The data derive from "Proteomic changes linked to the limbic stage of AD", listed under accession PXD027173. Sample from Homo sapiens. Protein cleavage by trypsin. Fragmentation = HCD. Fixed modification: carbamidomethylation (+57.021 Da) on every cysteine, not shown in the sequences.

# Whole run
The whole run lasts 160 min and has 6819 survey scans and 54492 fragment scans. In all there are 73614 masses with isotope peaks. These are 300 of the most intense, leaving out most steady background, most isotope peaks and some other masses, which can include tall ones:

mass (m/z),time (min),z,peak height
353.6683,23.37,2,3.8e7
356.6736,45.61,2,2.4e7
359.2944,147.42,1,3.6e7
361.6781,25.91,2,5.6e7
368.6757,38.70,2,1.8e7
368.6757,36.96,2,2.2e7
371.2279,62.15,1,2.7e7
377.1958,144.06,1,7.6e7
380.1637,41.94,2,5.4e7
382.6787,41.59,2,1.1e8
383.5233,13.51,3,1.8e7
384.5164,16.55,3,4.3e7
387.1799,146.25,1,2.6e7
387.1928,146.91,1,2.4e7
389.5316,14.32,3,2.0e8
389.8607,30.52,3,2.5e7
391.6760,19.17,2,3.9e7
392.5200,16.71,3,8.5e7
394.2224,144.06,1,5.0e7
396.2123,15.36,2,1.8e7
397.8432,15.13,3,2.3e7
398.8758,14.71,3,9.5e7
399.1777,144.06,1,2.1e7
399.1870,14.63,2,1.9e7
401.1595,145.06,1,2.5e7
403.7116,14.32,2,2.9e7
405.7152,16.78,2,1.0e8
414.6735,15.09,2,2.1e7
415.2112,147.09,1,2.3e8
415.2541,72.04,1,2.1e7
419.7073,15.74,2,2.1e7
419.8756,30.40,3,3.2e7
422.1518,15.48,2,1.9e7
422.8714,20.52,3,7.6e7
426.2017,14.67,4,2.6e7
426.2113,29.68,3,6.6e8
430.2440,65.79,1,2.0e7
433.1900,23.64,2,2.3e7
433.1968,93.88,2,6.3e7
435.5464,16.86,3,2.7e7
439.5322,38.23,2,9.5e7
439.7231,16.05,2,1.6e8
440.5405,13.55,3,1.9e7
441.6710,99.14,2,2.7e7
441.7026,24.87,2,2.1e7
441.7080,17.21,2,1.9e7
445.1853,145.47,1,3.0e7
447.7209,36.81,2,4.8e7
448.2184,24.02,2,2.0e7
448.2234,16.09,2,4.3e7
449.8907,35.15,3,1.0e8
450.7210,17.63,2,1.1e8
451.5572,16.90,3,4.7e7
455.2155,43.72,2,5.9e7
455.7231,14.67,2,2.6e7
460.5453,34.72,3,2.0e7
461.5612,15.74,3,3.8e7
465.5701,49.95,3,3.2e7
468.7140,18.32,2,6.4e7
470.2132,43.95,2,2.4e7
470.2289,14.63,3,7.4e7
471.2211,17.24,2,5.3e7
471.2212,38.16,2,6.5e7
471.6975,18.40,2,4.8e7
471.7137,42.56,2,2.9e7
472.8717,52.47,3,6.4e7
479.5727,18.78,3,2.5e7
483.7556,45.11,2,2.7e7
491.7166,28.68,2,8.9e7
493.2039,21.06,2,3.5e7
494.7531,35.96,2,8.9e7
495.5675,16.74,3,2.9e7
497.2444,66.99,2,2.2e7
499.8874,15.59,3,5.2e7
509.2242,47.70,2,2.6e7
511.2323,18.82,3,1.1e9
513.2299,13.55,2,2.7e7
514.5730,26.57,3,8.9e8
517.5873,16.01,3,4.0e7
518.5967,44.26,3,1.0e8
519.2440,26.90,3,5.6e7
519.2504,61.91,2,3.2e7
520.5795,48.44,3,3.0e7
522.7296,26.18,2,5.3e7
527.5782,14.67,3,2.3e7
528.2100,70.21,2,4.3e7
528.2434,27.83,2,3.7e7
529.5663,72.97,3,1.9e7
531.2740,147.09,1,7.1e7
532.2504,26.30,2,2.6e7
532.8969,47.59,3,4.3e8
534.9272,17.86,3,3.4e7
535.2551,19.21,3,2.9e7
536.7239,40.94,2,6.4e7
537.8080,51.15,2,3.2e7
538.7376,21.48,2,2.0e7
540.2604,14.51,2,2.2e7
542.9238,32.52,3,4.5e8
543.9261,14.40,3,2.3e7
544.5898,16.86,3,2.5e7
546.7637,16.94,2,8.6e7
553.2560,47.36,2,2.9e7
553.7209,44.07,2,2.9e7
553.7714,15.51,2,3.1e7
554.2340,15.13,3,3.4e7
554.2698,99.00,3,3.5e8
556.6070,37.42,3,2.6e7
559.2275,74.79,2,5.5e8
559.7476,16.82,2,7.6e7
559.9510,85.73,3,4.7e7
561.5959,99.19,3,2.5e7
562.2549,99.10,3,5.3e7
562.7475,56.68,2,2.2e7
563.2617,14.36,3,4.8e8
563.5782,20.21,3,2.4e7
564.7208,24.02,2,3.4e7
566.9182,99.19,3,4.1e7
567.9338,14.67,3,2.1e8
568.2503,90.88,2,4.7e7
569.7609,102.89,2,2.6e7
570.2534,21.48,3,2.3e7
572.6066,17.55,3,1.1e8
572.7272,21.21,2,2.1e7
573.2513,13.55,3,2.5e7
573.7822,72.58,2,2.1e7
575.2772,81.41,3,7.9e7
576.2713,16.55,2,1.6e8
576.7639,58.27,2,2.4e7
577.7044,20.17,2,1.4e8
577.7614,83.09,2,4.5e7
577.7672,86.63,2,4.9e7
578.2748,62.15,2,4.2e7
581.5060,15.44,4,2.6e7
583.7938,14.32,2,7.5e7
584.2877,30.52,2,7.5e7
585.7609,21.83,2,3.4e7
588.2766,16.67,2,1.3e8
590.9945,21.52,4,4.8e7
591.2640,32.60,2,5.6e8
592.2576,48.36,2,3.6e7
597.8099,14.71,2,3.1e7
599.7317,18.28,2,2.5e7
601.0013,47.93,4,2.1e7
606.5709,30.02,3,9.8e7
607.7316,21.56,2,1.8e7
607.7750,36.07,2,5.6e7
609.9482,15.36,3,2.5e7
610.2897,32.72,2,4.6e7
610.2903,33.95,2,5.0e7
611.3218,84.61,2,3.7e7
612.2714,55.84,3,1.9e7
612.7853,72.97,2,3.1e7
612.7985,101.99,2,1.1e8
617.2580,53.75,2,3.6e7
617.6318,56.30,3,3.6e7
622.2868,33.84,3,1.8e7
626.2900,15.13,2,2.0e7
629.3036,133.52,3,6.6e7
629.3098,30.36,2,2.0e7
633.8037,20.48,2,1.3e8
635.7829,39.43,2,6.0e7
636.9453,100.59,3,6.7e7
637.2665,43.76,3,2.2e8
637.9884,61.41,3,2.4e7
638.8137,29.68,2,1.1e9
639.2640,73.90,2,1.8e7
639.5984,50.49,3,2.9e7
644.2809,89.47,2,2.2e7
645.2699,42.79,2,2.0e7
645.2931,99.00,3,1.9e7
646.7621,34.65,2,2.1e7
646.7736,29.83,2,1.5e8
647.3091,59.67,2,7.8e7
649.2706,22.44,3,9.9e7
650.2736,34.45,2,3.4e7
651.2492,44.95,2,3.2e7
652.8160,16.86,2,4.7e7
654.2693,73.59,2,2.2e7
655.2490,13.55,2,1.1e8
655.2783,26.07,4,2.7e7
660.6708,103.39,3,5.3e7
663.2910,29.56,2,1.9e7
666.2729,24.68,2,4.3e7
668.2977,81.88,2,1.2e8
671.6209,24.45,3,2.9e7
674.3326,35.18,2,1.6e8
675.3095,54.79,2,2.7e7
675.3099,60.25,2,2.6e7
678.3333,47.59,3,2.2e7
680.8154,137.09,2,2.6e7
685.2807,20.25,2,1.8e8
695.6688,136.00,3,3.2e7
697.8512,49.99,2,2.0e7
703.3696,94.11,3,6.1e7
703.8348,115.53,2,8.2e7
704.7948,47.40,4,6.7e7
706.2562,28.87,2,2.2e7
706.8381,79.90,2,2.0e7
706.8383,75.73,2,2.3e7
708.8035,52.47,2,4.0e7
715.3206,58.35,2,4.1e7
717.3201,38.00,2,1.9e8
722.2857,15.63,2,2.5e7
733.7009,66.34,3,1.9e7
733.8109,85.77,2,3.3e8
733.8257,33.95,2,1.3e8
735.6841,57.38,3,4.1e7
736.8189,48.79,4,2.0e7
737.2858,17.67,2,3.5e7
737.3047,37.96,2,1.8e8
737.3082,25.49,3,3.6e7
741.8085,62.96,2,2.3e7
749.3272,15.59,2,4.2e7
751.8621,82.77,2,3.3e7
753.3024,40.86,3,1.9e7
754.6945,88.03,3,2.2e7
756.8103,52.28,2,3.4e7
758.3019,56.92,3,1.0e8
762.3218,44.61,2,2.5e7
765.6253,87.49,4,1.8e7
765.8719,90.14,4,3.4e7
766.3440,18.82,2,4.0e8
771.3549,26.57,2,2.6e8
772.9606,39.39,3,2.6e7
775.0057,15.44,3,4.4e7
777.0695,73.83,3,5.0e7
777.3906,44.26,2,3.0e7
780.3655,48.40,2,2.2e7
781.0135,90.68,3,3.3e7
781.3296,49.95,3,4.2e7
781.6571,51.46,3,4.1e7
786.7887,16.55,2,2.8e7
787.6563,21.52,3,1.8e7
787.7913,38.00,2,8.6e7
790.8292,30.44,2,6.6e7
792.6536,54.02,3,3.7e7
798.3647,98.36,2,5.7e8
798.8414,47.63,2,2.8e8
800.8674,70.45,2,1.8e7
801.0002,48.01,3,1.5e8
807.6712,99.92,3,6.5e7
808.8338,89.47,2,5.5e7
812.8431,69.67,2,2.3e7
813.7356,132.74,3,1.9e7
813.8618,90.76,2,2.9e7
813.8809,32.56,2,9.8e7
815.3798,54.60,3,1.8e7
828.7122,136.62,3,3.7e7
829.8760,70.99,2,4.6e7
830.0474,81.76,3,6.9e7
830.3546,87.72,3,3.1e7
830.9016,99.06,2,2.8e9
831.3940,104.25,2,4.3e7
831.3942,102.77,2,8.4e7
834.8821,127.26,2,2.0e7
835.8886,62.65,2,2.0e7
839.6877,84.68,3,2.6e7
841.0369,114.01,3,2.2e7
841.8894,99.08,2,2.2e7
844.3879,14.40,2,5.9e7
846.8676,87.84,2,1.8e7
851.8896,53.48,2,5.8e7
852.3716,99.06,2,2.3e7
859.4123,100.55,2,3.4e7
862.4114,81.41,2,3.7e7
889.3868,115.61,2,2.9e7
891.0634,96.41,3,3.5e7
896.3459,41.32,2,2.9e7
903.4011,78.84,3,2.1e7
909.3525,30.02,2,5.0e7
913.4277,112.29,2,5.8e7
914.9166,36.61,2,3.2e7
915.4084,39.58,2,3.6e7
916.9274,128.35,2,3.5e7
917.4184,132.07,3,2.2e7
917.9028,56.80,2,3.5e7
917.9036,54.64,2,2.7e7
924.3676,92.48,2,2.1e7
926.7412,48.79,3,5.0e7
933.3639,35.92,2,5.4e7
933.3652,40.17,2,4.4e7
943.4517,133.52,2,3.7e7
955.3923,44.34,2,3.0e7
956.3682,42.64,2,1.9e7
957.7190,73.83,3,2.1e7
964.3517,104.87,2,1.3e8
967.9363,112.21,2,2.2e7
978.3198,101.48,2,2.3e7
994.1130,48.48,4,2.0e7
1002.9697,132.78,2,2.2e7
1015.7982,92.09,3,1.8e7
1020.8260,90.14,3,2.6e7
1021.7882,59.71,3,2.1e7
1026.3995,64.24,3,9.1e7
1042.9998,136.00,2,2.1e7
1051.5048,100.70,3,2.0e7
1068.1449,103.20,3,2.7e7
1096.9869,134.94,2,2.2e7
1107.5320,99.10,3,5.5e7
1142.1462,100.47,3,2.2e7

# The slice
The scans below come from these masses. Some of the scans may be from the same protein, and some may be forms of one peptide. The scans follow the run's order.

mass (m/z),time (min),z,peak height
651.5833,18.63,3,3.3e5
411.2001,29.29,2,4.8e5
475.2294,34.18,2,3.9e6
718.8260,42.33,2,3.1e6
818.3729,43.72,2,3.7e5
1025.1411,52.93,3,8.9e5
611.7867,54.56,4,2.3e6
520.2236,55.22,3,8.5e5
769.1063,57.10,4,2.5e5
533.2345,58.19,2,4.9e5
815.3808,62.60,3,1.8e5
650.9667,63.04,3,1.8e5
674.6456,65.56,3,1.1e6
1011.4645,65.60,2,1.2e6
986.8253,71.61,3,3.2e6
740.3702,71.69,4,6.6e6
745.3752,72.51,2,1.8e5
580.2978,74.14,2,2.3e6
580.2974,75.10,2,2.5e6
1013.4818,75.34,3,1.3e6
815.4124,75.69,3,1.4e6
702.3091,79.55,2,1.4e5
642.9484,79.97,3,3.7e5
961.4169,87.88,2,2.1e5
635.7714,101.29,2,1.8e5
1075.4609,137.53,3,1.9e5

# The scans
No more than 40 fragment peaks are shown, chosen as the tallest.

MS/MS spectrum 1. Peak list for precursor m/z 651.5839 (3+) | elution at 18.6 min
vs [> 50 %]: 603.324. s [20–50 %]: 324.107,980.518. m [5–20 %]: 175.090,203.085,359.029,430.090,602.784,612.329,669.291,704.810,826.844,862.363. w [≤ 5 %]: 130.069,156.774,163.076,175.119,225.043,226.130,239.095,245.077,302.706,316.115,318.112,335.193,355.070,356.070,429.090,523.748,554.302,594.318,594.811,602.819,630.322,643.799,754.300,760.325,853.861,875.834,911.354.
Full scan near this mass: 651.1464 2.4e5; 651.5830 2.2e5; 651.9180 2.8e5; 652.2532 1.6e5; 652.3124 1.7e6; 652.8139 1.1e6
Proposed sequence: MADEAGS(+79.97)EADHEGTHSTK
Chance of being right: 85%
Source protein: Fibrinogen alpha chain (FGA, P02671)
Peak labels:
| m/z | ion |
|---|---|
| 175.090 | a2 |
| 203.085 | b2 |
| 318.112 | b3 |
| 335.193 | y3 |
| 630.322 | y6 |
| 669.291 | y13-H3PO4++ |
| 704.810 | y14-H3PO4++ |
| 826.844 | y16-H3PO4++ |
| 862.363 | y17-H3PO4++ |
| 875.834 | y16++ |
| 911.354 | y17++ |

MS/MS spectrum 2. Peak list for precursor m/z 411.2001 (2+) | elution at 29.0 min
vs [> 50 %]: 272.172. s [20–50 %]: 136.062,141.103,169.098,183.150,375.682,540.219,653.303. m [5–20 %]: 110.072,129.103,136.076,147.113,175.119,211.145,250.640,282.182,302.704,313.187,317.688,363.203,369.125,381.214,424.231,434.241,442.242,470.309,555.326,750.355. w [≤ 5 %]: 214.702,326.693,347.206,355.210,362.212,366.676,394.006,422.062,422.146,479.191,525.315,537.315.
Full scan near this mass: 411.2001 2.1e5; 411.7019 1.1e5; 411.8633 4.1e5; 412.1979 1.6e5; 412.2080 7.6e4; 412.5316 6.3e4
Proposed sequence: APLST(+79.97)PR
Chance of being right: 90%
Competing matches: APLS(+79.97)TPR (confidence 10%)
Source protein: NAD-dependent protein deacetylase sirtuin-2 (SIRT2, Q8IXJ6)
Peak labels (top candidate):
| m/z | ion |
|---|---|
| 141.103 | a2 |
| 169.098 | b2 |
| 175.119 | y1 |
| 183.150 | internal-PL-CO |
| 211.145 | internal-PL |
| 272.172 | y2 |
| 282.182 | b3 |
| 326.693 | y6-H3PO4++ |
| 355.210 | y3-H3PO4 |
| 362.212 | p-H3PO4++ |
| 366.676 | y6-H2O++ |
| 375.682 | y6++ |
| 442.242 | y4-H3PO4 |
| 479.191 | internal-PLST(+79.97) |
| 540.219 | y4 |
| 555.326 | y5-H3PO4 |
| 653.303 | y5 |
| 750.355 | y6 |

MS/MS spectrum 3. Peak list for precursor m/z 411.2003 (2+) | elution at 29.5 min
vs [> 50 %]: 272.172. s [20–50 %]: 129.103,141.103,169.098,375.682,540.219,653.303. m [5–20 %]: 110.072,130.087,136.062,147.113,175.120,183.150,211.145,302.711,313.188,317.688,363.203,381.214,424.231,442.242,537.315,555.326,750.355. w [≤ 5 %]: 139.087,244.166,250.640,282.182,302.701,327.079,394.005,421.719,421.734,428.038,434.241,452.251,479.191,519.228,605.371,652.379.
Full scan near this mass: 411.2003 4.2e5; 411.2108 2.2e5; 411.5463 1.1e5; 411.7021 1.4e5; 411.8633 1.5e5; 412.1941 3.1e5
The same precursor as scan 2. Recurring here: scan 2's b2, b3, y1, y2, y4, y5, y6 and y6++.
Proposed sequence: APLST(+79.97)PR
Chance of being right: 70%
Competing matches: APLS(+79.97)TPR (confidence 25%)
Source protein: NAD-dependent protein deacetylase sirtuin-2 (SIRT2, Q8IXJ6)
Peak labels (top candidate):
| m/z | ion |
|---|---|
| 141.103 | a2 |
| 169.098 | b2 |
| 175.120 | y1 |
| 183.150 | internal-PL-CO |
| 211.145 | internal-PL |
| 272.172 | y2 |
| 282.182 | b3 |
| 375.682 | y6++ |
| 442.242 | y4-H3PO4 |
| 452.251 | b5-H3PO4 |
| 479.191 | internal-PLST(+79.97) |
| 540.219 | y4 |
| 555.326 | y5-H3PO4 |
| 652.379 | y6-H3PO4 |
| 653.303 | y5 |
| 750.355 | y6 |

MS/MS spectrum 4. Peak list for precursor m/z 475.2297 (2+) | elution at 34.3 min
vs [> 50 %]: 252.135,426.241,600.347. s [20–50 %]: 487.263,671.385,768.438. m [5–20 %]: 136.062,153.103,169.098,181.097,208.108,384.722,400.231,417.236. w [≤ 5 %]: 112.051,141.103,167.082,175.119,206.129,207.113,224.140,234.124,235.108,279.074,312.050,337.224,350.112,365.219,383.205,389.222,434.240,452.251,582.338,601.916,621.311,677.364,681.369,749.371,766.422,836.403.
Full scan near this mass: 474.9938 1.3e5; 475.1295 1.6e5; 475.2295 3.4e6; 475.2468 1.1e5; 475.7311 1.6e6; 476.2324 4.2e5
Proposed sequence: T(+79.97)PALSPQR
Chance of being right: 99%
Source protein: Synapsin-2 (SYN2, Q92777)
Peak labels:
| m/z | ion |
|---|---|
| 141.103 | internal-PA-CO |
| 169.098 | internal-PA |
| 175.119 | y1 |
| 181.097 | b2-H3PO4 |
| 252.135 | b3-H3PO4 |
| 279.074 | b2 |
| 350.112 | b3 |
| 365.219 | b4-H3PO4 |
| 383.205 | y3-NH3 |
| 384.722 | y7++ |
| 400.231 | y3 |
| 426.241 | p-H3PO4++ |
| 452.251 | b5-H3PO4 |
| 487.263 | y4 |
| 582.338 | y5-H2O |
| 600.347 | y5 |
| 671.385 | y6 |
| 677.364 | b7-H3PO4 |
| 768.438 | y7 |

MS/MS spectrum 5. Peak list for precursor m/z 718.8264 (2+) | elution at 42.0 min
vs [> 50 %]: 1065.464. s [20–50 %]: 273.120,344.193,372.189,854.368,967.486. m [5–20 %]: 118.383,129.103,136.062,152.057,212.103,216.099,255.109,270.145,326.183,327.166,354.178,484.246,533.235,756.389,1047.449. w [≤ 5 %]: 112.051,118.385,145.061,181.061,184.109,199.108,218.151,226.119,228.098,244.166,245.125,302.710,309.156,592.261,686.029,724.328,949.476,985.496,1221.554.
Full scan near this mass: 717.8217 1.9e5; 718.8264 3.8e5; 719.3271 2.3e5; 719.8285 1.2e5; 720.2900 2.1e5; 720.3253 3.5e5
Proposed sequence: SGAGVPNPSTSAS(+79.97)PK
Chance of being right: 65%
Competing matches: SGAGVPNPSTS(+79.97)ASPK (confidence 15%); SGAGVPNPS(+79.97)TSASPK (confidence 5%)
Source protein: NAD-dependent protein deacetylase sirtuin-2 (SIRT2, Q8IXJ6)
Peak labels (top candidate):
| m/z | ion |
|---|---|
| 129.103 | y1-H2O |
| 145.061 | b2 |
| 184.109 | internal-PN-CO |
| 212.103 | internal-PN |
| 216.099 | b3 |
| 244.166 | y2 |
| 245.125 | a4 |
| 255.109 | b4-H2O |
| 273.120 | b4 |
| 309.156 | internal-PNP |
| 344.193 | a5 |
| 354.178 | b5-H2O |
| 372.189 | b5 |
| 484.246 | y10-H3PO4++ |
| 533.235 | y10++ |
| 756.389 | y8-H3PO4 |
| 854.368 | y8 |
| 967.486 | y10-H3PO4 |
| 1047.449 | y10-H2O |
| 1065.464 | y10 |
| 1221.554 | y12 |

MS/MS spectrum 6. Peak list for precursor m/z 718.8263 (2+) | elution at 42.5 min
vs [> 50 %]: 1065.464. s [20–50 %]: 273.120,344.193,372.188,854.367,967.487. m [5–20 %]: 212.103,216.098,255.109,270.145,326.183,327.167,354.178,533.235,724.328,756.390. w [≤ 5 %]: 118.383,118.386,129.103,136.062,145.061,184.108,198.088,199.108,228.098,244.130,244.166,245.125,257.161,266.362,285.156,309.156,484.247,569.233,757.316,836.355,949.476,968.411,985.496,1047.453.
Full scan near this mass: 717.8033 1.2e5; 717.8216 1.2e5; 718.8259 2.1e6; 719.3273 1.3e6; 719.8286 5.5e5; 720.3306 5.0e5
Proposed sequence: SGAGVPNPSTSAS(+79.97)PK
Chance of being right: 80%
Competing matches: SGAGVPNPSTS(+79.97)ASPK (confidence 15%)
Source protein: NAD-dependent protein deacetylase sirtuin-2 (SIRT2, Q8IXJ6)
Peak labels (top candidate):
| m/z | ion |
|---|---|
| 129.103 | y1-H2O |
| 145.061 | b2 |
| 184.108 | internal-PN-CO |
| 198.088 | b3-H2O |
| 212.103 | internal-PN |
| 216.098 | b3 |
| 244.166 | y2 |
| 245.125 | a4 |
| 255.109 | b4-H2O |
| 273.120 | b4 |
| 285.156 | internal-GAGV |
| 309.156 | internal-PNP |
| 344.193 | a5 |
| 354.178 | b5-H2O |
| 372.188 | b5 |
| 484.247 | y10-H3PO4++ |
| 533.235 | y10++ |
| 569.233 | y5 |
| 756.390 | y8-H3PO4 |
| 757.316 | y7 |
| 836.355 | y8-H2O |
| 854.367 | y8 |
| 967.487 | y10-H3PO4 |
| 968.411 | y9 |
| 1047.453 | y10-H2O |
| 1065.464 | y10 |

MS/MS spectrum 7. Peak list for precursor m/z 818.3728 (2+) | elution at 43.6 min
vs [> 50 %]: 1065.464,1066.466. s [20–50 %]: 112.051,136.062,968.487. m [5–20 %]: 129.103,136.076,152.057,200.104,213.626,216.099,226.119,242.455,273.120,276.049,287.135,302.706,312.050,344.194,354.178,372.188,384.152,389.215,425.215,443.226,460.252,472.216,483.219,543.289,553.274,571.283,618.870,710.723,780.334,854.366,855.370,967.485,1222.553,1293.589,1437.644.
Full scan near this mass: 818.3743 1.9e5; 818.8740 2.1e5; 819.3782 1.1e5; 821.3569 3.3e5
Proposed sequence: AQSGAGVPNPSTSAS(+79.97)PK
Chance of being right: 55%
Competing matches: AQSGAGVPNPSTS(+79.97)ASPK (confidence 15%); AQSGAGVPNPS(+79.97)TSASPK (confidence 10%); AQSGAGVPNPST(+79.97)SASPK (confidence 5%)
Source protein: NAD-dependent protein deacetylase sirtuin-2 (SIRT2, Q8IXJ6)
Peak labels (top candidate):
| m/z | ion |
|---|---|
| 129.103 | y1-H2O |
| 200.104 | b2 |
| 216.099 | internal-SGA |
| 273.120 | internal-QSG |
| 287.135 | b3 |
| 472.216 | b6 |
| 543.289 | a7 |
| 553.274 | b7-H2O |
| 571.283 | b7 |
| 854.366 | y8 |
| 855.370 | y8 isotope |
| 967.485 | y10-H3PO4 |
| 1065.464 | y10 |

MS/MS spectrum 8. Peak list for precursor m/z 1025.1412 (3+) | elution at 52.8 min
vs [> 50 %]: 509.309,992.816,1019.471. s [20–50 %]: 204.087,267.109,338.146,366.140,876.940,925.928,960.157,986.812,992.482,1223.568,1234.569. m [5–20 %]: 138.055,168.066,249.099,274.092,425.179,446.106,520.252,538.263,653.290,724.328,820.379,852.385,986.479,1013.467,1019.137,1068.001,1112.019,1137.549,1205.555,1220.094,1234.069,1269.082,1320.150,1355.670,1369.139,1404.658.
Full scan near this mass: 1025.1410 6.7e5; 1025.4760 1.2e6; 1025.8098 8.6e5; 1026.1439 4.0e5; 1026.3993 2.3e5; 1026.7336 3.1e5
Proposed sequence: EHASIDAQSGAGVPNPSTSAS(+79.97)PKKS(+79.97)PPPAK
Chance of being right: 45%
Competing matches: EHASIDAQSGAGVPNPSTS(+79.97)ASPKKS(+79.97)PPPAK (confidence 10%); EHASIDAQSGAGVPNPS(+79.97)TSASPKKS(+79.97)PPPAK (confidence 10%); EHASIDAQSGAGVPNPSTS(+79.97)AS(+79.97)PKKSPPPAK (confidence 10%)
Source protein: NAD-dependent protein deacetylase sirtuin-2 (SIRT2, Q8IXJ6), if the peptide is right
Peak labels (top candidate):
| m/z | ion |
|---|---|
| 204.087 | b4-H2O++ |
| 249.099 | b2-H2O |
| 267.109 | b2 |
| 338.146 | b3 |
| 425.179 | b4 |
| 509.309 | y5 |
| 520.252 | b5-H2O |
| 538.263 | b5 |
| 653.290 | b6 |
| 724.328 | b7 |
| 820.379 | y15++ |
| 852.385 | b8 |
| 876.940 | y17-H3PO4++ |
| 925.928 | y17++ |
| 992.482 | p-H3PO4+++ |
| 1019.137 | p-H2O+++ |
| 1019.471 | p-NH3+++ |
| 1068.001 | y21++ |
| 1205.555 | b13-H2O |
| 1223.568 | b13 |
| 1234.069 | b25-H3PO4++ |
| 1234.569 | b25-H3PO4++ isotope |

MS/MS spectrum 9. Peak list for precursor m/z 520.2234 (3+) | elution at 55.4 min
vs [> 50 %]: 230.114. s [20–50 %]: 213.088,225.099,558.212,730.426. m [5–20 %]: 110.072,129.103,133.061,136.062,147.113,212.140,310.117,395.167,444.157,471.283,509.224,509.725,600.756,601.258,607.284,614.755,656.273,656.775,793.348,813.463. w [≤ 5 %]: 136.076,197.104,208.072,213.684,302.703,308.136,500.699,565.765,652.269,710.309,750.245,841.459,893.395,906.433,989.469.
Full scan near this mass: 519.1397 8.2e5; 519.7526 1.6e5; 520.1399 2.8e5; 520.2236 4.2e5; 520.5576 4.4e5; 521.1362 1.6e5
Proposed sequence: SHT(+79.97)SEGAHLDITPN
Chance of being right: 50%
Competing matches: SHTS(+79.97)EGAHLDITPN (confidence 50%)
Source protein: Protein NDRG1 (NDRG1, Q92597)
Peak labels (top candidate):
| m/z | ion |
|---|---|
| 110.072 | Imm-H |
| 133.061 | y1 |
| 197.104 | a2 |
| 213.088 | y2-NH3 |
| 225.099 | b2 |
| 230.114 | y2 |
| 308.136 | b3-H3PO4 |
| 395.167 | b4-H3PO4 |
| 444.157 | b8++ |
| 500.699 | b9++ |
| 509.224 | b10-H3PO4++ |
| 509.725 | b10-H3PO4++ isotope |
| 558.212 | b10++ |
| 565.765 | b11-H3PO4++ |
| 614.755 | b11++ |
| 652.269 | b7-H3PO4 |
| 656.273 | b12-H2O++ |
| 656.775 | b12-H2O++ isotope |
| 750.245 | b7 |

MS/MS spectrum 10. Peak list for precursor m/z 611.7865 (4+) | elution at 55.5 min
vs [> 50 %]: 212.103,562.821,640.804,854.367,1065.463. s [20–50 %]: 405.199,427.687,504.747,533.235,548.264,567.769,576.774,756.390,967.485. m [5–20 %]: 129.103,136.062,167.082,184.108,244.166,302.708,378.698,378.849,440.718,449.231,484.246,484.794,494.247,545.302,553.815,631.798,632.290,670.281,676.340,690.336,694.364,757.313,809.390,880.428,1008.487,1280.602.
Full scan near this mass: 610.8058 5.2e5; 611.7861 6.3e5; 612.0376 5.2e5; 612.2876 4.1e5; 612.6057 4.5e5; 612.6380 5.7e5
Proposed sequence: REHASIDAQSGAGVPNPSTSAS(+79.97)PK
Chance of being right: 80%
Competing matches: REHASIDAQSGAGVPNPSTS(+79.97)ASPK (confidence 10%); REHASIDAQSGAGVPNPST(+79.97)SASPK (confidence 5%)
Source protein: NAD-dependent protein deacetylase sirtuin-2 (SIRT2, Q8IXJ6)
Peak labels (top candidate):
| m/z | ion |
|---|---|
| 129.103 | y1-H2O |
| 184.108 | internal-PN-CO |
| 212.103 | internal-PN |
| 244.166 | y2 |
| 378.698 | y8-H3PO4++ |
| 405.199 | b7++ |
| 427.687 | y8++ |
| 440.718 | b8++ |
| 484.246 | y10-H3PO4++ |
| 494.247 | b4 |
| 504.747 | b9++ |
| 533.235 | y10++ |
| 548.264 | b10++ |
| 567.769 | b11-H2O++ |
| 576.774 | b11++ |
| 631.798 | b13-H2O++ |
| 632.290 | b13-NH3++ |
| 640.804 | b13++ |
| 670.281 | y6 |
| 690.336 | b14++ |
| 694.364 | b6 |
| 756.390 | y8-H3PO4 |
| 757.313 | y7 |
| 809.390 | b7 |
| 854.367 | y8 |
| 880.428 | b8 |
| 967.485 | y10-H3PO4 |
| 1008.487 | b9 |
| 1065.463 | y10 |
| 1280.602 | b13 |

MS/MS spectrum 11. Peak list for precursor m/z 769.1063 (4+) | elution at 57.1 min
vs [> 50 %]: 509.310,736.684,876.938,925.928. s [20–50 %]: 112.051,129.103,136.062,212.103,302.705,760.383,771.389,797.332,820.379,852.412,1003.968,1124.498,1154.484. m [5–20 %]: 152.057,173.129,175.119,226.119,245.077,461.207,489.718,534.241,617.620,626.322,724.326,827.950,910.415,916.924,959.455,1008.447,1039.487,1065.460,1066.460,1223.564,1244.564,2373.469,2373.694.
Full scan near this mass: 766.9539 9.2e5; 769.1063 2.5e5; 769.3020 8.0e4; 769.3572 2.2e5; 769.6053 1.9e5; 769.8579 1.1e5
Proposed sequence: EHASIDAQSGAGVPNPSTSAS(+79.97)PKKS(+79.97)PPPAK
Chance of being right: 35%
Competing matches: EHASIDAQSGAGVPNPSTS(+79.97)ASPKKS(+79.97)PPPAK (confidence 5%)
Source protein: NAD-dependent protein deacetylase sirtuin-2 (SIRT2, Q8IXJ6), if the peptide is right
Peak labels (top candidate):
| m/z | ion |
|---|---|
| 129.103 | y1-H2O |
| 212.103 | internal-PN |
| 461.207 | b9-H2O++ |
| 489.718 | b10-H2O++ |
| 509.310 | y5 |
| 534.241 | b11++ |
| 617.620 | y17+++ |
| 724.326 | b7 |
| 771.389 | y15-H3PO4++ |
| 820.379 | y15++ |
| 876.938 | y17-H3PO4++ |
| 916.924 | y17-H2O++ |
| 925.928 | y17++ |
| 1003.968 | y19++ |
| 1039.487 | y20++ |
| 1124.498 | b12 |
| 1223.564 | b13 |

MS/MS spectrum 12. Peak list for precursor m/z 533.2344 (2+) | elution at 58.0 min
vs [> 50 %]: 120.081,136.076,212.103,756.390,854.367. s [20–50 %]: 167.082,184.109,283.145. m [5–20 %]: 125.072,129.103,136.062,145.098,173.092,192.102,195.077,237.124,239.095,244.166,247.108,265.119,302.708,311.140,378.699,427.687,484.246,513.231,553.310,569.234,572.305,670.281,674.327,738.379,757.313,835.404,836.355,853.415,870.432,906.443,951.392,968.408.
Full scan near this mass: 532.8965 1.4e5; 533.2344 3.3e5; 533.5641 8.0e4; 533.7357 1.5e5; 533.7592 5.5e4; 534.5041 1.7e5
Proposed sequence: PNPSTSAS(+79.97)PK
Chance of being right: 80%
Competing matches: PNPSTS(+79.97)ASPK (confidence 15%)
Source protein: NAD-dependent protein deacetylase sirtuin-2 (SIRT2, Q8IXJ6)
Peak labels (top candidate):
| m/z | ion |
|---|---|
| 129.103 | y1-H2O |
| 184.109 | a2 |
| 195.077 | b2-NH3 |
| 212.103 | b2 |
| 244.166 | y2 |
| 378.699 | y8-H3PO4++ |
| 427.687 | y8++ |
| 484.246 | p-H3PO4++ |
| 569.234 | y5 |
| 572.305 | y6-H3PO4 |
| 670.281 | y6 |
| 756.390 | y8-H3PO4 |
| 757.313 | y7 |
| 836.355 | y8-H2O |
| 854.367 | y8 |
| 870.432 | y9-H3PO4 |
| 951.392 | y9-NH3 |
| 968.408 | y9 |

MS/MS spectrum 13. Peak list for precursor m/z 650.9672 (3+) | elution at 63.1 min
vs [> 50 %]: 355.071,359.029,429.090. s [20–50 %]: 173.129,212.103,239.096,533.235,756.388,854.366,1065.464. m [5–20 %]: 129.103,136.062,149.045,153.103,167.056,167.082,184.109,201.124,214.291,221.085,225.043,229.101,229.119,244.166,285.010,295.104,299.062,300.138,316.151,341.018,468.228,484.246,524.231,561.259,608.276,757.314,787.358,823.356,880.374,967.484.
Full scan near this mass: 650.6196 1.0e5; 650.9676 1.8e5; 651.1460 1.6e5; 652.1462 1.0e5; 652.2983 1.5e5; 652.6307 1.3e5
Proposed sequence: SIDAQSGAGVPNPSTSAS(+79.97)PK
Chance of being right: 65%
Competing matches: SIDAQSGAGVPNPSTS(+79.97)ASPK (confidence 15%); SIDAQSGAGVPNPST(+79.97)SASPK (confidence 5%)
Source protein: NAD-dependent protein deacetylase sirtuin-2 (SIRT2, Q8IXJ6)
Peak labels (top candidate):
| m/z | ion |
|---|---|
| 129.103 | y1-H2O |
| 173.129 | a2 |
| 201.124 | b2 |
| 244.166 | y2 |
| 316.151 | b3 |
| 484.246 | y10-H3PO4++ |
| 524.231 | y10-H2O++ |
| 533.235 | y10++ |
| 756.388 | y8-H3PO4 |
| 757.314 | y7 |
| 787.358 | b9 |
| 854.366 | y8 |
| 967.484 | y10-H3PO4 |
| 1065.464 | y10 |

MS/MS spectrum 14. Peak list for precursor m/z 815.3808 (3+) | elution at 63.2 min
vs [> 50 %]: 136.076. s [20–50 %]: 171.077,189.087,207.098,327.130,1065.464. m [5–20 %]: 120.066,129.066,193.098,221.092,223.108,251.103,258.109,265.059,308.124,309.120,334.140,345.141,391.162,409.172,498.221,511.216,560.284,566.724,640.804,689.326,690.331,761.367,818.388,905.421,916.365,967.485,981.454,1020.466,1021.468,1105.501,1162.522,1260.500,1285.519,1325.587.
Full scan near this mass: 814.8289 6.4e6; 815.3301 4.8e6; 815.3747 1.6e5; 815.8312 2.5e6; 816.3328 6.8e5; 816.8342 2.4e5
Proposed sequence: REHASIDAQSGAGVPNPSTSAS(+79.97)PK
Chance of being right: 25%
Competing matches: REHASIDAQSGAGVPNPS(+79.97)TSASPK (confidence 15%); REHASIDAQSGAGVPNPSTS(+79.97)ASPK (confidence 10%); REHASIDAQSGAGVPNPST(+79.97)SASPK (confidence 5%)
Source protein: NAD-dependent protein deacetylase sirtuin-2 (SIRT2, Q8IXJ6), if the peptide is right
Peak labels (top candidate):
| m/z | ion |
|---|---|
| 327.130 | y6-NH3++ |
| 640.804 | b13++ |
| 690.331 | b14++ |
| 818.388 | y17++ |
| 967.485 | y10-H3PO4 |
| 1065.464 | y10 |

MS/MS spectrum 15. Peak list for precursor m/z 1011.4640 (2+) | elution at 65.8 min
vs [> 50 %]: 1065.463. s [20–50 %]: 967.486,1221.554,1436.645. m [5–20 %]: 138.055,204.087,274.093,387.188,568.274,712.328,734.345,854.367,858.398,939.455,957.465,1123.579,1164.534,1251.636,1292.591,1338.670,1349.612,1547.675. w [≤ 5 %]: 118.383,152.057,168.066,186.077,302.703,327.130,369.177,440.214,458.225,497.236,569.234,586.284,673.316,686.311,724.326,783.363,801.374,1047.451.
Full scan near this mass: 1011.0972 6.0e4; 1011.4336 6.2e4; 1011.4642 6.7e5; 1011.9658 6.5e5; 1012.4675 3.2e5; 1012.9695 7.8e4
Proposed sequence: ASIDAQSGAGVPNPSTSAS(+79.97)PK
Chance of being right: 80%
Competing matches: ASIDAQSGAGVPNPSTS(+79.97)ASPK (confidence 15%)
Source protein: NAD-dependent protein deacetylase sirtuin-2 (SIRT2, Q8IXJ6)
Peak labels (top candidate):
| m/z | ion |
|---|---|
| 369.177 | b4-H2O |
| 387.188 | b4 |
| 440.214 | b5-H2O |
| 458.225 | b5 |
| 497.236 | internal-PNPST |
| 568.274 | b6-H2O |
| 569.234 | y5 |
| 586.284 | b6 |
| 673.316 | b7 |
| 712.328 | b8-H2O |
| 783.363 | b9-H2O |
| 801.374 | b9 |
| 854.367 | y8 |
| 858.398 | b10 |
| 939.455 | b11-H2O |
| 957.465 | b11 |
| 967.486 | y10-H3PO4 |
| 1047.451 | y10-H2O |
| 1065.463 | y10 |
| 1123.579 | y12-H3PO4 |
| 1164.534 | y11 |
| 1221.554 | y12 |
| 1251.636 | y14-H3PO4 |
| 1292.591 | y13 |
| 1338.670 | y15-H3PO4 |
| 1349.612 | y14 |
| 1436.645 | y15 |
| 1547.675 | y16-NH3 |

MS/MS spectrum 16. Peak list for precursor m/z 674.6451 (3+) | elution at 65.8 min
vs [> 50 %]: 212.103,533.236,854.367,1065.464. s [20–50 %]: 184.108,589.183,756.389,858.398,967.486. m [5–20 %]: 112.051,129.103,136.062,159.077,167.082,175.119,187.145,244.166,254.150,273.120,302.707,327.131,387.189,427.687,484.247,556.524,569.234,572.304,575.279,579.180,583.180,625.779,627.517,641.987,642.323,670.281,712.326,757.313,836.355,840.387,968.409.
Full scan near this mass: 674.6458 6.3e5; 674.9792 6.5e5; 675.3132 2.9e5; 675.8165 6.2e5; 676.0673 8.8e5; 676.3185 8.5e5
Proposed sequence: ASIDAQSGAGVPNPSTSAS(+79.97)PK
Chance of being right: 90%
Competing matches: ASIDAQSGAGVPNPSTS(+79.97)ASPK (confidence 10%)
Source protein: NAD-dependent protein deacetylase sirtuin-2 (SIRT2, Q8IXJ6)
Peak labels (top candidate):
| m/z | ion |
|---|---|
| 129.103 | y1-H2O |
| 159.077 | b2 |
| 184.108 | internal-PN-CO |
| 212.103 | internal-PN |
| 244.166 | y2 |
| 254.150 | b3-H2O |
| 273.120 | internal-QSG |
| 327.131 | y6-NH3++ |
| 387.189 | b4 |
| 427.687 | y8++ |
| 484.247 | y10-H3PO4++ |
| 533.236 | y10++ |
| 569.234 | y5 |
| 572.304 | y6-H3PO4 |
| 641.987 | p-H3PO4+++ |
| 642.323 | p-H3PO4+++ isotope |
| 670.281 | y6 |
| 712.326 | b8-H2O |
| 756.389 | y8-H3PO4 |
| 757.313 | y7 |
| 836.355 | y8-H2O |
| 840.387 | b10-H2O |
| 854.367 | y8 |
| 858.398 | b10 |
| 967.486 | y10-H3PO4 |
| 968.409 | y9 |
| 1065.464 | y10 |

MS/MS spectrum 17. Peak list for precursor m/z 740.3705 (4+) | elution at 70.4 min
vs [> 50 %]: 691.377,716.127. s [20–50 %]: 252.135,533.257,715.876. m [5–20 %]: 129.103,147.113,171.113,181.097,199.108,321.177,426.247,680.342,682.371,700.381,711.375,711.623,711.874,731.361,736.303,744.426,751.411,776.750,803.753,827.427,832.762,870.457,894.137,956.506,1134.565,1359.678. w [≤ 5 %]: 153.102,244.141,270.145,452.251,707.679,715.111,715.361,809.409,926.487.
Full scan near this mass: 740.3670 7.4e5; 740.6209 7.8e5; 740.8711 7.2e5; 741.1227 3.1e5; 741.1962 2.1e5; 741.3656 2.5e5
Proposed sequence: TPALS(+79.97)PQRPLTTQQPQSGTLKDPDSSK
Chance of being right: 65%
Competing matches: TPALSPQRPLT(+79.97)TQQPQSGTLKDPDSSK (confidence 10%); TPALSPQRPLTT(+79.97)QQPQSGTLKDPDSSK (confidence 5%); T(+79.97)PALSPQRPLTTQQPQSGTLKDPDSSK (confidence 5%)
Source protein: Synapsin-2 (SYN2, Q92777)
Peak labels (top candidate):
| m/z | ion |
|---|---|
| 129.103 | y1-H2O |
| 147.113 | y1 |
| 171.113 | a2 |
| 181.097 | b2-H2O |
| 199.108 | b2 |
| 252.135 | b3-H2O |
| 270.145 | b3 |
| 321.177 | y3 |
| 452.251 | b5-H3PO4 |
| 533.257 | y5 |
| 680.342 | y13++ |
| 715.111 | y26++++ |
| 715.361 | y26++++ isotope |
| 715.876 | p-H3PO4++++ |
| 716.127 | p-H3PO4++++ isotope |
| 751.411 | b14-H3PO4++ |
| 803.753 | y22+++ |
| 809.409 | b22+++ |
| 1134.565 | y11 |
| 1359.678 | y13 |

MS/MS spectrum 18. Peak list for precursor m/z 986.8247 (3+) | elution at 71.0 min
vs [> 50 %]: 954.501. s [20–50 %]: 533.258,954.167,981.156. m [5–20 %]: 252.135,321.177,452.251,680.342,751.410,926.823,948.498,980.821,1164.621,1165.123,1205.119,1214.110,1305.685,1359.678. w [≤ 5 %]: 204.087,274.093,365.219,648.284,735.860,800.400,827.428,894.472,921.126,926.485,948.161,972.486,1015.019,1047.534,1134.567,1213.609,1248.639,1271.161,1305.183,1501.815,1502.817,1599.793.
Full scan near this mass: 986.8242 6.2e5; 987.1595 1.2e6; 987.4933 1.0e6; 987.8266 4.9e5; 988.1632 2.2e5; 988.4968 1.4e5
Proposed sequence: T(+79.97)PALSPQRPLTTQQPQSGTLKDPDSSK
Chance of being right: 90%
Source protein: Synapsin-2 (SYN2, Q92777)
Peak labels:
| m/z | ion |
|---|---|
| 252.135 | b3-H3PO4 |
| 321.177 | y3 |
| 365.219 | b4-H3PO4 |
| 452.251 | b5-H3PO4 |
| 533.258 | y5 |
| 648.284 | y6 |
| 680.342 | y13++ |
| 735.860 | y14-NH3++ |
| 751.410 | b14-H3PO4++ |
| 800.400 | b14++ |
| 926.485 | y26+++ |
| 954.167 | p-H3PO4+++ |
| 980.821 | p-H2O+++ |
| 981.156 | p-NH3+++ |
| 1047.534 | y10 |
| 1134.567 | y11 |
| 1164.621 | b22-H3PO4++ |
| 1165.123 | b22-H3PO4++ isotope |
| 1205.119 | y22++ |
| 1213.609 | b22++ |
| 1214.110 | b22++ isotope |
| 1248.639 | y23++ |
| 1305.183 | y24++ |
| 1305.685 | y24++ isotope |
| 1359.678 | y13 |
| 1501.815 | b14-H3PO4 |
| 1502.817 | b14-H3PO4 isotope |
| 1599.793 | b14 |

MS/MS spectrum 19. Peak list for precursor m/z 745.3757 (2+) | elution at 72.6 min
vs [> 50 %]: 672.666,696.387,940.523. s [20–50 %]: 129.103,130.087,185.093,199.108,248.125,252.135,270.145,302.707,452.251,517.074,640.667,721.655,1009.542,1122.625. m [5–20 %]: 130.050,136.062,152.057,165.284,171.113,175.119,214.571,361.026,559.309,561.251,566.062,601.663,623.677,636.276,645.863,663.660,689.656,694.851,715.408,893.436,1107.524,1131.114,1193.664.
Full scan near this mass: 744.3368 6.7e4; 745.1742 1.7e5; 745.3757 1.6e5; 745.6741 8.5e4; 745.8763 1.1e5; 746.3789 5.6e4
Proposed sequence: TPALS(+79.97)PQRPLTTQ
Chance of being right: 99%
Source protein: Synapsin-2 (SYN2, Q92777)
Peak labels:
| m/z | ion |
|---|---|
| 130.050 | y1-NH3 |
| 171.113 | a2 |
| 199.108 | b2 |
| 248.125 | y2 |
| 252.135 | b3-H2O |
| 270.145 | b3 |
| 452.251 | b5-H3PO4 |
| 559.309 | y5 |
| 645.863 | y12-H3PO4++ |
| 694.851 | y12++ |
| 696.387 | p-H3PO4++ |
| 715.408 | y6 |
| 940.523 | y8 |
| 1009.542 | y9-H3PO4 |
| 1107.524 | y9 |
| 1122.625 | y10-H3PO4 |
| 1193.664 | y11-H3PO4 |

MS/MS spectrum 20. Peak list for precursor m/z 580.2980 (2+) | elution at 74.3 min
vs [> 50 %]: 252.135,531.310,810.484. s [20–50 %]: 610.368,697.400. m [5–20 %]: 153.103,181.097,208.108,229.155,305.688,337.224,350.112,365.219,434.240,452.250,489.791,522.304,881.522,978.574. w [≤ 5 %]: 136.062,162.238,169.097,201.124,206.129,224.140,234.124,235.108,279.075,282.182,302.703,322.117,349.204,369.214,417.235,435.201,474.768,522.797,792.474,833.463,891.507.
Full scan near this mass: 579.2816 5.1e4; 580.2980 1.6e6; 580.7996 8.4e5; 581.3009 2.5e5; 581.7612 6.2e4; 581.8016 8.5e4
Relative to scan 4, this peptide measures about 210.14 Da heavier. The peaks in common include scan 4's b2 and b3. Moved by the same mass: scan 4's y3 to 610.368 (y5 here), y4 to 697.400 (y6 here), y5 to 810.484 (y7 here), y6 to 881.522 (y8 here), y7 to 978.574 (y9 here).
Proposed sequence: T(+79.97)PALSPQRPL
Chance of being right: 99%
Source protein: Synapsin-2 (SYN2, Q92777)
Peak labels:
| m/z | ion |
|---|---|
| 169.097 | internal-PA |
| 181.097 | b2-H3PO4 |
| 201.124 | internal-LS |
| 229.155 | y2 |
| 252.135 | b3-H3PO4 |
| 279.075 | b2 |
| 282.182 | internal-PAL |
| 305.688 | y5++ |
| 322.117 | a3 |
| 349.204 | y6++ |
| 350.112 | b3 |
| 365.219 | b4-H3PO4 |
| 369.214 | internal-PALS |
| 417.235 | b8-H3PO4++ |
| 452.250 | b5-H3PO4 |
| 489.791 | y9++ |
| 531.310 | p-H3PO4++ |
| 610.368 | y5 |
| 697.400 | y6 |
| 792.474 | y7-H2O |
| 810.484 | y7 |
| 833.463 | b8-H3PO4 |
| 881.522 | y8 |
| 978.574 | y9 |

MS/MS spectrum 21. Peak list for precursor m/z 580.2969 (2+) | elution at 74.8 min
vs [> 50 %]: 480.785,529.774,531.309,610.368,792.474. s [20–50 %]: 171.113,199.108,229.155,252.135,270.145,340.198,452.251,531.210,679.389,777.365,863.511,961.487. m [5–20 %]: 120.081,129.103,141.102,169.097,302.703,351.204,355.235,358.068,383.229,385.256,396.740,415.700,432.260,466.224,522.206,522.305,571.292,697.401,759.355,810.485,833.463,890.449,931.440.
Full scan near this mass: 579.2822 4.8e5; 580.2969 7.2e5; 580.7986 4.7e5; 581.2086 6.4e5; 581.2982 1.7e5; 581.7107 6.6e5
Compared with scan 19, the neutral mass is about 330.16 Da lighter. Shared peaks include scan 19's b2 and b3. Shifted by that mass, divided by the ion's charge: scan 19's y5 to 229.155 (y2 here), y6 to 385.256 (y3 here), y8 to 610.368 (y5 here), y9 to 777.365 (y6 here), y12++ to 529.774 (y9++ here).
Proposed sequence: TPALS(+79.97)PQRPL
Chance of being right: 99%
Source protein: Synapsin-2 (SYN2, Q92777)
Peak labels:
| m/z | ion |
|---|---|
| 141.102 | internal-PA-CO |
| 169.097 | internal-PA |
| 171.113 | a2 |
| 199.108 | b2 |
| 229.155 | y2 |
| 252.135 | b3-H2O |
| 270.145 | b3 |
| 340.198 | y6-H3PO4++ |
| 355.235 | a4 |
| 383.229 | b4 |
| 385.256 | y3 |
| 396.740 | y7-H3PO4++ |
| 432.260 | y8-H3PO4++ |
| 452.251 | b5-H3PO4 |
| 466.224 | b8++ |
| 480.785 | y9-H3PO4++ |
| 529.774 | y9++ |
| 531.309 | p-H3PO4++ |
| 571.292 | p-H2O++ |
| 610.368 | y5 |
| 679.389 | y6-H3PO4 |
| 759.355 | y6-H2O |
| 777.365 | y6 |
| 792.474 | y7-H3PO4 |
| 833.463 | b8-H3PO4 |
| 863.511 | y8-H3PO4 |
| 890.449 | y7 |
| 931.440 | b8 |
| 961.487 | y8 |

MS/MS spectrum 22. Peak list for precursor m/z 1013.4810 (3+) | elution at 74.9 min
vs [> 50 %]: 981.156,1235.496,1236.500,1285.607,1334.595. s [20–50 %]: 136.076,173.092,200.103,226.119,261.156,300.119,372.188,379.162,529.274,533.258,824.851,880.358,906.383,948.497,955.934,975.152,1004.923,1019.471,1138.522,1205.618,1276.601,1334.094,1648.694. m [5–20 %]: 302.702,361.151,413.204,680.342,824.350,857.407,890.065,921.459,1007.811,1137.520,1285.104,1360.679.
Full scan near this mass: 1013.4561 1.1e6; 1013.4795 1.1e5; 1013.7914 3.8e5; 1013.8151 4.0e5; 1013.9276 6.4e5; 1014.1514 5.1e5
Proposed sequence: T(+79.97)PALS(+79.97)PQRPLTTQQPQSGTLKDPDSSK
Chance of being right: 50%
Source protein: Synapsin-2 (SYN2, Q92777), if the peptide is right
Peak labels:
| m/z | ion |
|---|---|
| 533.258 | y5 |
| 680.342 | y13++ |
| 1007.811 | p-NH3+++ |

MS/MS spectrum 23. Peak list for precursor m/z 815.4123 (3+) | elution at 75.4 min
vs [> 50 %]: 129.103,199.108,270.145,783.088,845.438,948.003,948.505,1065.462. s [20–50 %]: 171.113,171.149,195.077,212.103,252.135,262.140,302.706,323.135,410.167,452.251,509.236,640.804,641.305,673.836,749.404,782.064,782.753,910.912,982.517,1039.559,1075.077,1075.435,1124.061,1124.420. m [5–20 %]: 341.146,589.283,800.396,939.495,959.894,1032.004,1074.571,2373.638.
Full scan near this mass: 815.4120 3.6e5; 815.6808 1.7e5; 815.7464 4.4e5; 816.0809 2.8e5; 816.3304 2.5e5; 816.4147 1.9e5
Compared with scan 18, the neutral mass is about 514.24 Da lighter. The peaks in common include that scan's b14++. Moved by the same mass, divided by the ion's charge: scan 18's y13 to 845.438 (y8 here), y22++ to 948.003 (y17++ here).
Proposed sequence: TPALS(+79.97)PQRPLTTQQPQSGTLKD
Chance of being right: 90%
Source protein: Synapsin-2 (SYN2, Q92777)
Peak labels:
| m/z | ion |
|---|---|
| 171.113 | a2 |
| 199.108 | b2 |
| 252.135 | b3-H2O |
| 262.140 | y2 |
| 270.145 | b3 |
| 452.251 | b5-H3PO4 |
| 782.753 | p-H3PO4+++ |
| 783.088 | p-H3PO4+++ isotope |
| 800.396 | b14++ |
| 845.438 | y8 |
| 939.495 | y17-NH3++ |
| 948.003 | y17++ |
| 948.505 | y17++ isotope |
| 982.517 | y18-H3PO4++ |
| 1074.571 | y20-H3PO4++ |
| 1075.077 | y20-H3PO4++ isotope |

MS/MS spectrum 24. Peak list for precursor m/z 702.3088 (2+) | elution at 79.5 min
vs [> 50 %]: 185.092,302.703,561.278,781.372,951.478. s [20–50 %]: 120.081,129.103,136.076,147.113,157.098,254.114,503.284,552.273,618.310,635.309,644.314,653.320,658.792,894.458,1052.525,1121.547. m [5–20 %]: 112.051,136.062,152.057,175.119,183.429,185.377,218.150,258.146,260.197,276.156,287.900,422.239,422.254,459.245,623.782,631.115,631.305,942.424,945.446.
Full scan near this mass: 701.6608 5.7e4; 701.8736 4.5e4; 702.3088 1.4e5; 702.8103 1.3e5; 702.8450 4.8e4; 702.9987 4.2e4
Proposed sequence: SPS(+79.97)TGLYDNLEK
Chance of being right: 99%
Source protein: NAD-dependent protein deacetylase sirtuin-2 (SIRT2, Q8IXJ6)
Peak labels:
| m/z | ion |
|---|---|
| 129.103 | y1-H2O |
| 136.076 | Imm-Y |
| 147.113 | y1 |
| 157.098 | a2 |
| 185.092 | b2 |
| 254.114 | b3-H3PO4 |
| 258.146 | y2-H2O |
| 276.156 | y2 |
| 503.284 | y4 |
| 561.278 | y10-H3PO4++ |
| 618.310 | y5 |
| 653.320 | p-H3PO4++ |
| 658.792 | y11++ |
| 781.372 | y6 |
| 894.458 | y7 |
| 951.478 | y8 |
| 1052.525 | y9 |
| 1121.547 | y10-H3PO4 |

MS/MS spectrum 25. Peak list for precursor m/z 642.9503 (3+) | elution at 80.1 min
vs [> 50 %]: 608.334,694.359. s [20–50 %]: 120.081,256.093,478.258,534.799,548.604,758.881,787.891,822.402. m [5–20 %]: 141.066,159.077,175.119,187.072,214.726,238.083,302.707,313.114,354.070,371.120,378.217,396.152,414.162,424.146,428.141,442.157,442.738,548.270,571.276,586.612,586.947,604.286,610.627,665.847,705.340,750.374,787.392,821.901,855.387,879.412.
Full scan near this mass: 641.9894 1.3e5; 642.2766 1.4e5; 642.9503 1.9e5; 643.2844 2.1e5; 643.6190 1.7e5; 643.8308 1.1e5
Proposed sequence: ADS(+79.97)GEGDFLAEGGGVRGPR
Chance of being right: 99%
Source protein: Fibrinogen alpha chain (FGA, P02671)
Peak labels:
| m/z | ion |
|---|---|
| 120.081 | Imm-F |
| 159.077 | a2 |
| 175.119 | y1 |
| 187.072 | b2 |
| 256.093 | b3-H3PO4 |
| 313.114 | b4-H3PO4 |
| 354.070 | b3 |
| 378.217 | y8++ |
| 442.157 | b5-H3PO4 |
| 442.738 | y9++ |
| 478.258 | y10++ |
| 534.799 | y11++ |
| 608.334 | y12++ |
| 665.847 | y13++ |
| 694.359 | y14++ |
| 758.881 | y15++ |
| 787.392 | y16++ |
| 787.891 | y16++ isotope |
| 821.901 | y17-H3PO4++ |
| 822.402 | y17-H3PO4++ isotope |
| 879.412 | y18-H3PO4++ |

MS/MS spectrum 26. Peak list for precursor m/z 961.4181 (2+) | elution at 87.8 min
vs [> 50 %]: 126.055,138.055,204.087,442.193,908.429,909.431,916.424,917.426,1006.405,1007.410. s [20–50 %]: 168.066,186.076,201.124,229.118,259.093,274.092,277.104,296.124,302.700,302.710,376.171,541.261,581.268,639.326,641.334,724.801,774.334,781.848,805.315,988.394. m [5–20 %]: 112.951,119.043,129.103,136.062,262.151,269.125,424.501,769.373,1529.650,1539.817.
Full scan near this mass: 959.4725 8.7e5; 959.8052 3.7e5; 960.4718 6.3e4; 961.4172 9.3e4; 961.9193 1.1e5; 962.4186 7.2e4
Proposed sequence: no reliable match

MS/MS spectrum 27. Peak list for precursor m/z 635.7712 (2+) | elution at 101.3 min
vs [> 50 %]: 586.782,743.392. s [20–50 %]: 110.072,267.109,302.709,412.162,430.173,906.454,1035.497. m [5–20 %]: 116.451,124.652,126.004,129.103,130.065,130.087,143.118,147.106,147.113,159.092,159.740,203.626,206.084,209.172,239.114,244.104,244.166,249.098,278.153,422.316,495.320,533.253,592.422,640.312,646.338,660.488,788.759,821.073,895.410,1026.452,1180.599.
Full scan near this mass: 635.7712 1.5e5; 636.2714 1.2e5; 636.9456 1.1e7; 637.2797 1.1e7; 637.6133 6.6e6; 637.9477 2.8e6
Proposed sequence: HEYPLS(+79.97)WMK
Chance of being right: 99%
Source protein: NAD-dependent protein deacetylase sirtuin-2 (SIRT2, Q8IXJ6)
Peak labels:
| m/z | ion |
|---|---|
| 110.072 | Imm-H |
| 129.103 | y1-H2O |
| 130.087 | y1-NH3 |
| 147.113 | y1 |
| 159.092 | Imm-W |
| 239.114 | a2 |
| 249.098 | b2-H2O |
| 267.109 | b2 |
| 278.153 | y2 |
| 412.162 | b3-H2O |
| 430.173 | b3 |
| 533.253 | y4-H3PO4 |
| 586.782 | p-H3PO4++ |
| 640.312 | b5 |
| 646.338 | y5-H3PO4 |
| 743.392 | y6-H3PO4 |
| 895.410 | b7-H3PO4 |
| 906.454 | y7-H3PO4 |
| 1026.452 | b8-H3PO4 |
| 1035.497 | y8-H3PO4 |

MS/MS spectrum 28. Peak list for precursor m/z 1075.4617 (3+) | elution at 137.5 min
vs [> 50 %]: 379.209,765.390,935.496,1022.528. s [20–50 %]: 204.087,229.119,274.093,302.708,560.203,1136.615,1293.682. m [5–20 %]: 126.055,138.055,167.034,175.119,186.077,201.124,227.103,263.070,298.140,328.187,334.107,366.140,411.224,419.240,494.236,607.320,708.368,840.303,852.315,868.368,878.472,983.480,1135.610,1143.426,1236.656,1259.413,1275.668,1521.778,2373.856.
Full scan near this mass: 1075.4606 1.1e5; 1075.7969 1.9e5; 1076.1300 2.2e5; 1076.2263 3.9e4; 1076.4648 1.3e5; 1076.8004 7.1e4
Proposed sequence: EVVTS(+79.97)EDGSDCPEAM(+15.99)DLGTLSGIGTLDGFR
Chance of being right: 70%
Competing matches: EVVT(+79.97)SEDGSDCPEAM(+15.99)DLGTLSGIGTLDGFR (confidence 15%); EVVTSEDGS(+79.97)DCPEAM(+15.99)DLGTLSGIGTLDGFR (confidence 10%)
Source protein: Fibrinogen alpha chain (FGA, P02671)
Peak labels (top candidate):
| m/z | ion |
|---|---|
| 175.119 | y1 |
| 201.124 | a2 |
| 227.103 | internal-PE |
| 229.119 | b2 |
| 263.070 | internal-M(+15.99)D |
| 298.140 | internal-PEA |
| 328.187 | b3 |
| 334.107 | internal-AM(+15.99)D |
| 379.209 | y3 |
| 411.224 | b4-H2O |
| 494.236 | y4 |
| 560.203 | internal-PEAM(+15.99)D |
| 607.320 | y5 |
| 708.368 | y6 |
| 765.390 | y7 |
| 840.303 | b7 |
| 878.472 | y8 |
| 935.496 | y9 |
| 983.480 | y19++ |
| 1022.528 | y10 |
| 1135.610 | y11 |
| 1136.615 | y11 isotope |
| 1236.656 | y12 |
| 1259.413 | b11 |
| 1275.668 | y13-H2O |
| 1293.682 | y13 |
| 1521.778 | y15 |

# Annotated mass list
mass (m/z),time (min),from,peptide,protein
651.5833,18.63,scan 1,MADEAGS(+79.97)EADHEGTHSTK,FGA
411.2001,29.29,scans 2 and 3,APLST(+79.97)PR (site uncertain),SIRT2
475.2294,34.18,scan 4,T(+79.97)PALSPQR,SYN2
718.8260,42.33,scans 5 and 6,SGAGVPNPSTSAS(+79.97)PK (site uncertain),SIRT2
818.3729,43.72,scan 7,AQSGAGVPNPSTSAS(+79.97)PK (site uncertain),SIRT2
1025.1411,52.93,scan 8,EHASIDAQSGAGVPNPSTSAS(+79.97)PKKS(+79.97)PPPAK (only a guess),"SIRT2, if the peptide is right"
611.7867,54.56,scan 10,REHASIDAQSGAGVPNPSTSAS(+79.97)PK (site uncertain),SIRT2
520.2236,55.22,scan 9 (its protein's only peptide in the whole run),SHT(+79.97)SEGAHLDITPN (site uncertain),NDRG1 (rests on one peptide)
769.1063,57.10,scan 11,EHASIDAQSGAGVPNPSTSAS(+79.97)PKKS(+79.97)PPPAK (only a guess),"SIRT2, if the peptide is right"
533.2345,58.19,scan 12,PNPSTSAS(+79.97)PK (site uncertain),SIRT2
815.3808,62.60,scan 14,REHASIDAQSGAGVPNPSTSAS(+79.97)PK (only a guess),"SIRT2, if the peptide is right"
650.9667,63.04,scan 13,SIDAQSGAGVPNPSTSAS(+79.97)PK (site uncertain),SIRT2
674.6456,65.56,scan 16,ASIDAQSGAGVPNPSTSAS(+79.97)PK (site uncertain),SIRT2
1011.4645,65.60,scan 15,ASIDAQSGAGVPNPSTSAS(+79.97)PK (site uncertain),SIRT2
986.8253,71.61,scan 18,T(+79.97)PALSPQRPLTTQQPQSGTLKDPDSSK,SYN2
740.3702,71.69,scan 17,TPALS(+79.97)PQRPLTTQQPQSGTLKDPDSSK (site uncertain),SYN2
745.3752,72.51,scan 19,TPALS(+79.97)PQRPLTTQ,SYN2
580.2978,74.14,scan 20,T(+79.97)PALSPQRPL,SYN2
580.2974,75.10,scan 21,TPALS(+79.97)PQRPL,SYN2
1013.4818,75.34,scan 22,T(+79.97)PALS(+79.97)PQRPLTTQQPQSGTLKDPDSSK (only a guess),"SYN2, if the peptide is right"
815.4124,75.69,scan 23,TPALS(+79.97)PQRPLTTQQPQSGTLKD,SYN2
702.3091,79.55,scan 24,SPS(+79.97)TGLYDNLEK,SIRT2
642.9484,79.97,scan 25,ADS(+79.97)GEGDFLAEGGGVRGPR,FGA
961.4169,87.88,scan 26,no label,-
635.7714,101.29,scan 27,HEYPLS(+79.97)WMK,SIRT2
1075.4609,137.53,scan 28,EVVTS(+79.97)EDGSDCPEAM(+15.99)DLGTLSGIGTLDGFR (site uncertain),FGA

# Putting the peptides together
- Scans 1, 25 and 28: 3 peptides of Fibrinogen alpha chain (FGA, P02671). These scans cover residues 20-38, 481-510 and 603-620 of its 866 residues.
- Scans 2, 3, 5, 6, 7, 10, 12, 13, 15, 16, 24 and 27: 9 peptides of NAD-dependent protein deacetylase sirtuin-2 (SIRT2, Q8IXJ6). These scans cover residues 98-109, 202-210, 276-282 and 347-370 of its 389 residues. Scans 8, 11 and 14 may belong here too.
- Scans 4, 17, 18, 19, 20, 21 and 23: 5 peptides of Synapsin-2 (SYN2, Q92777). These scans cover residues 421-447 of its 582 residues. Scan 22 may belong here too.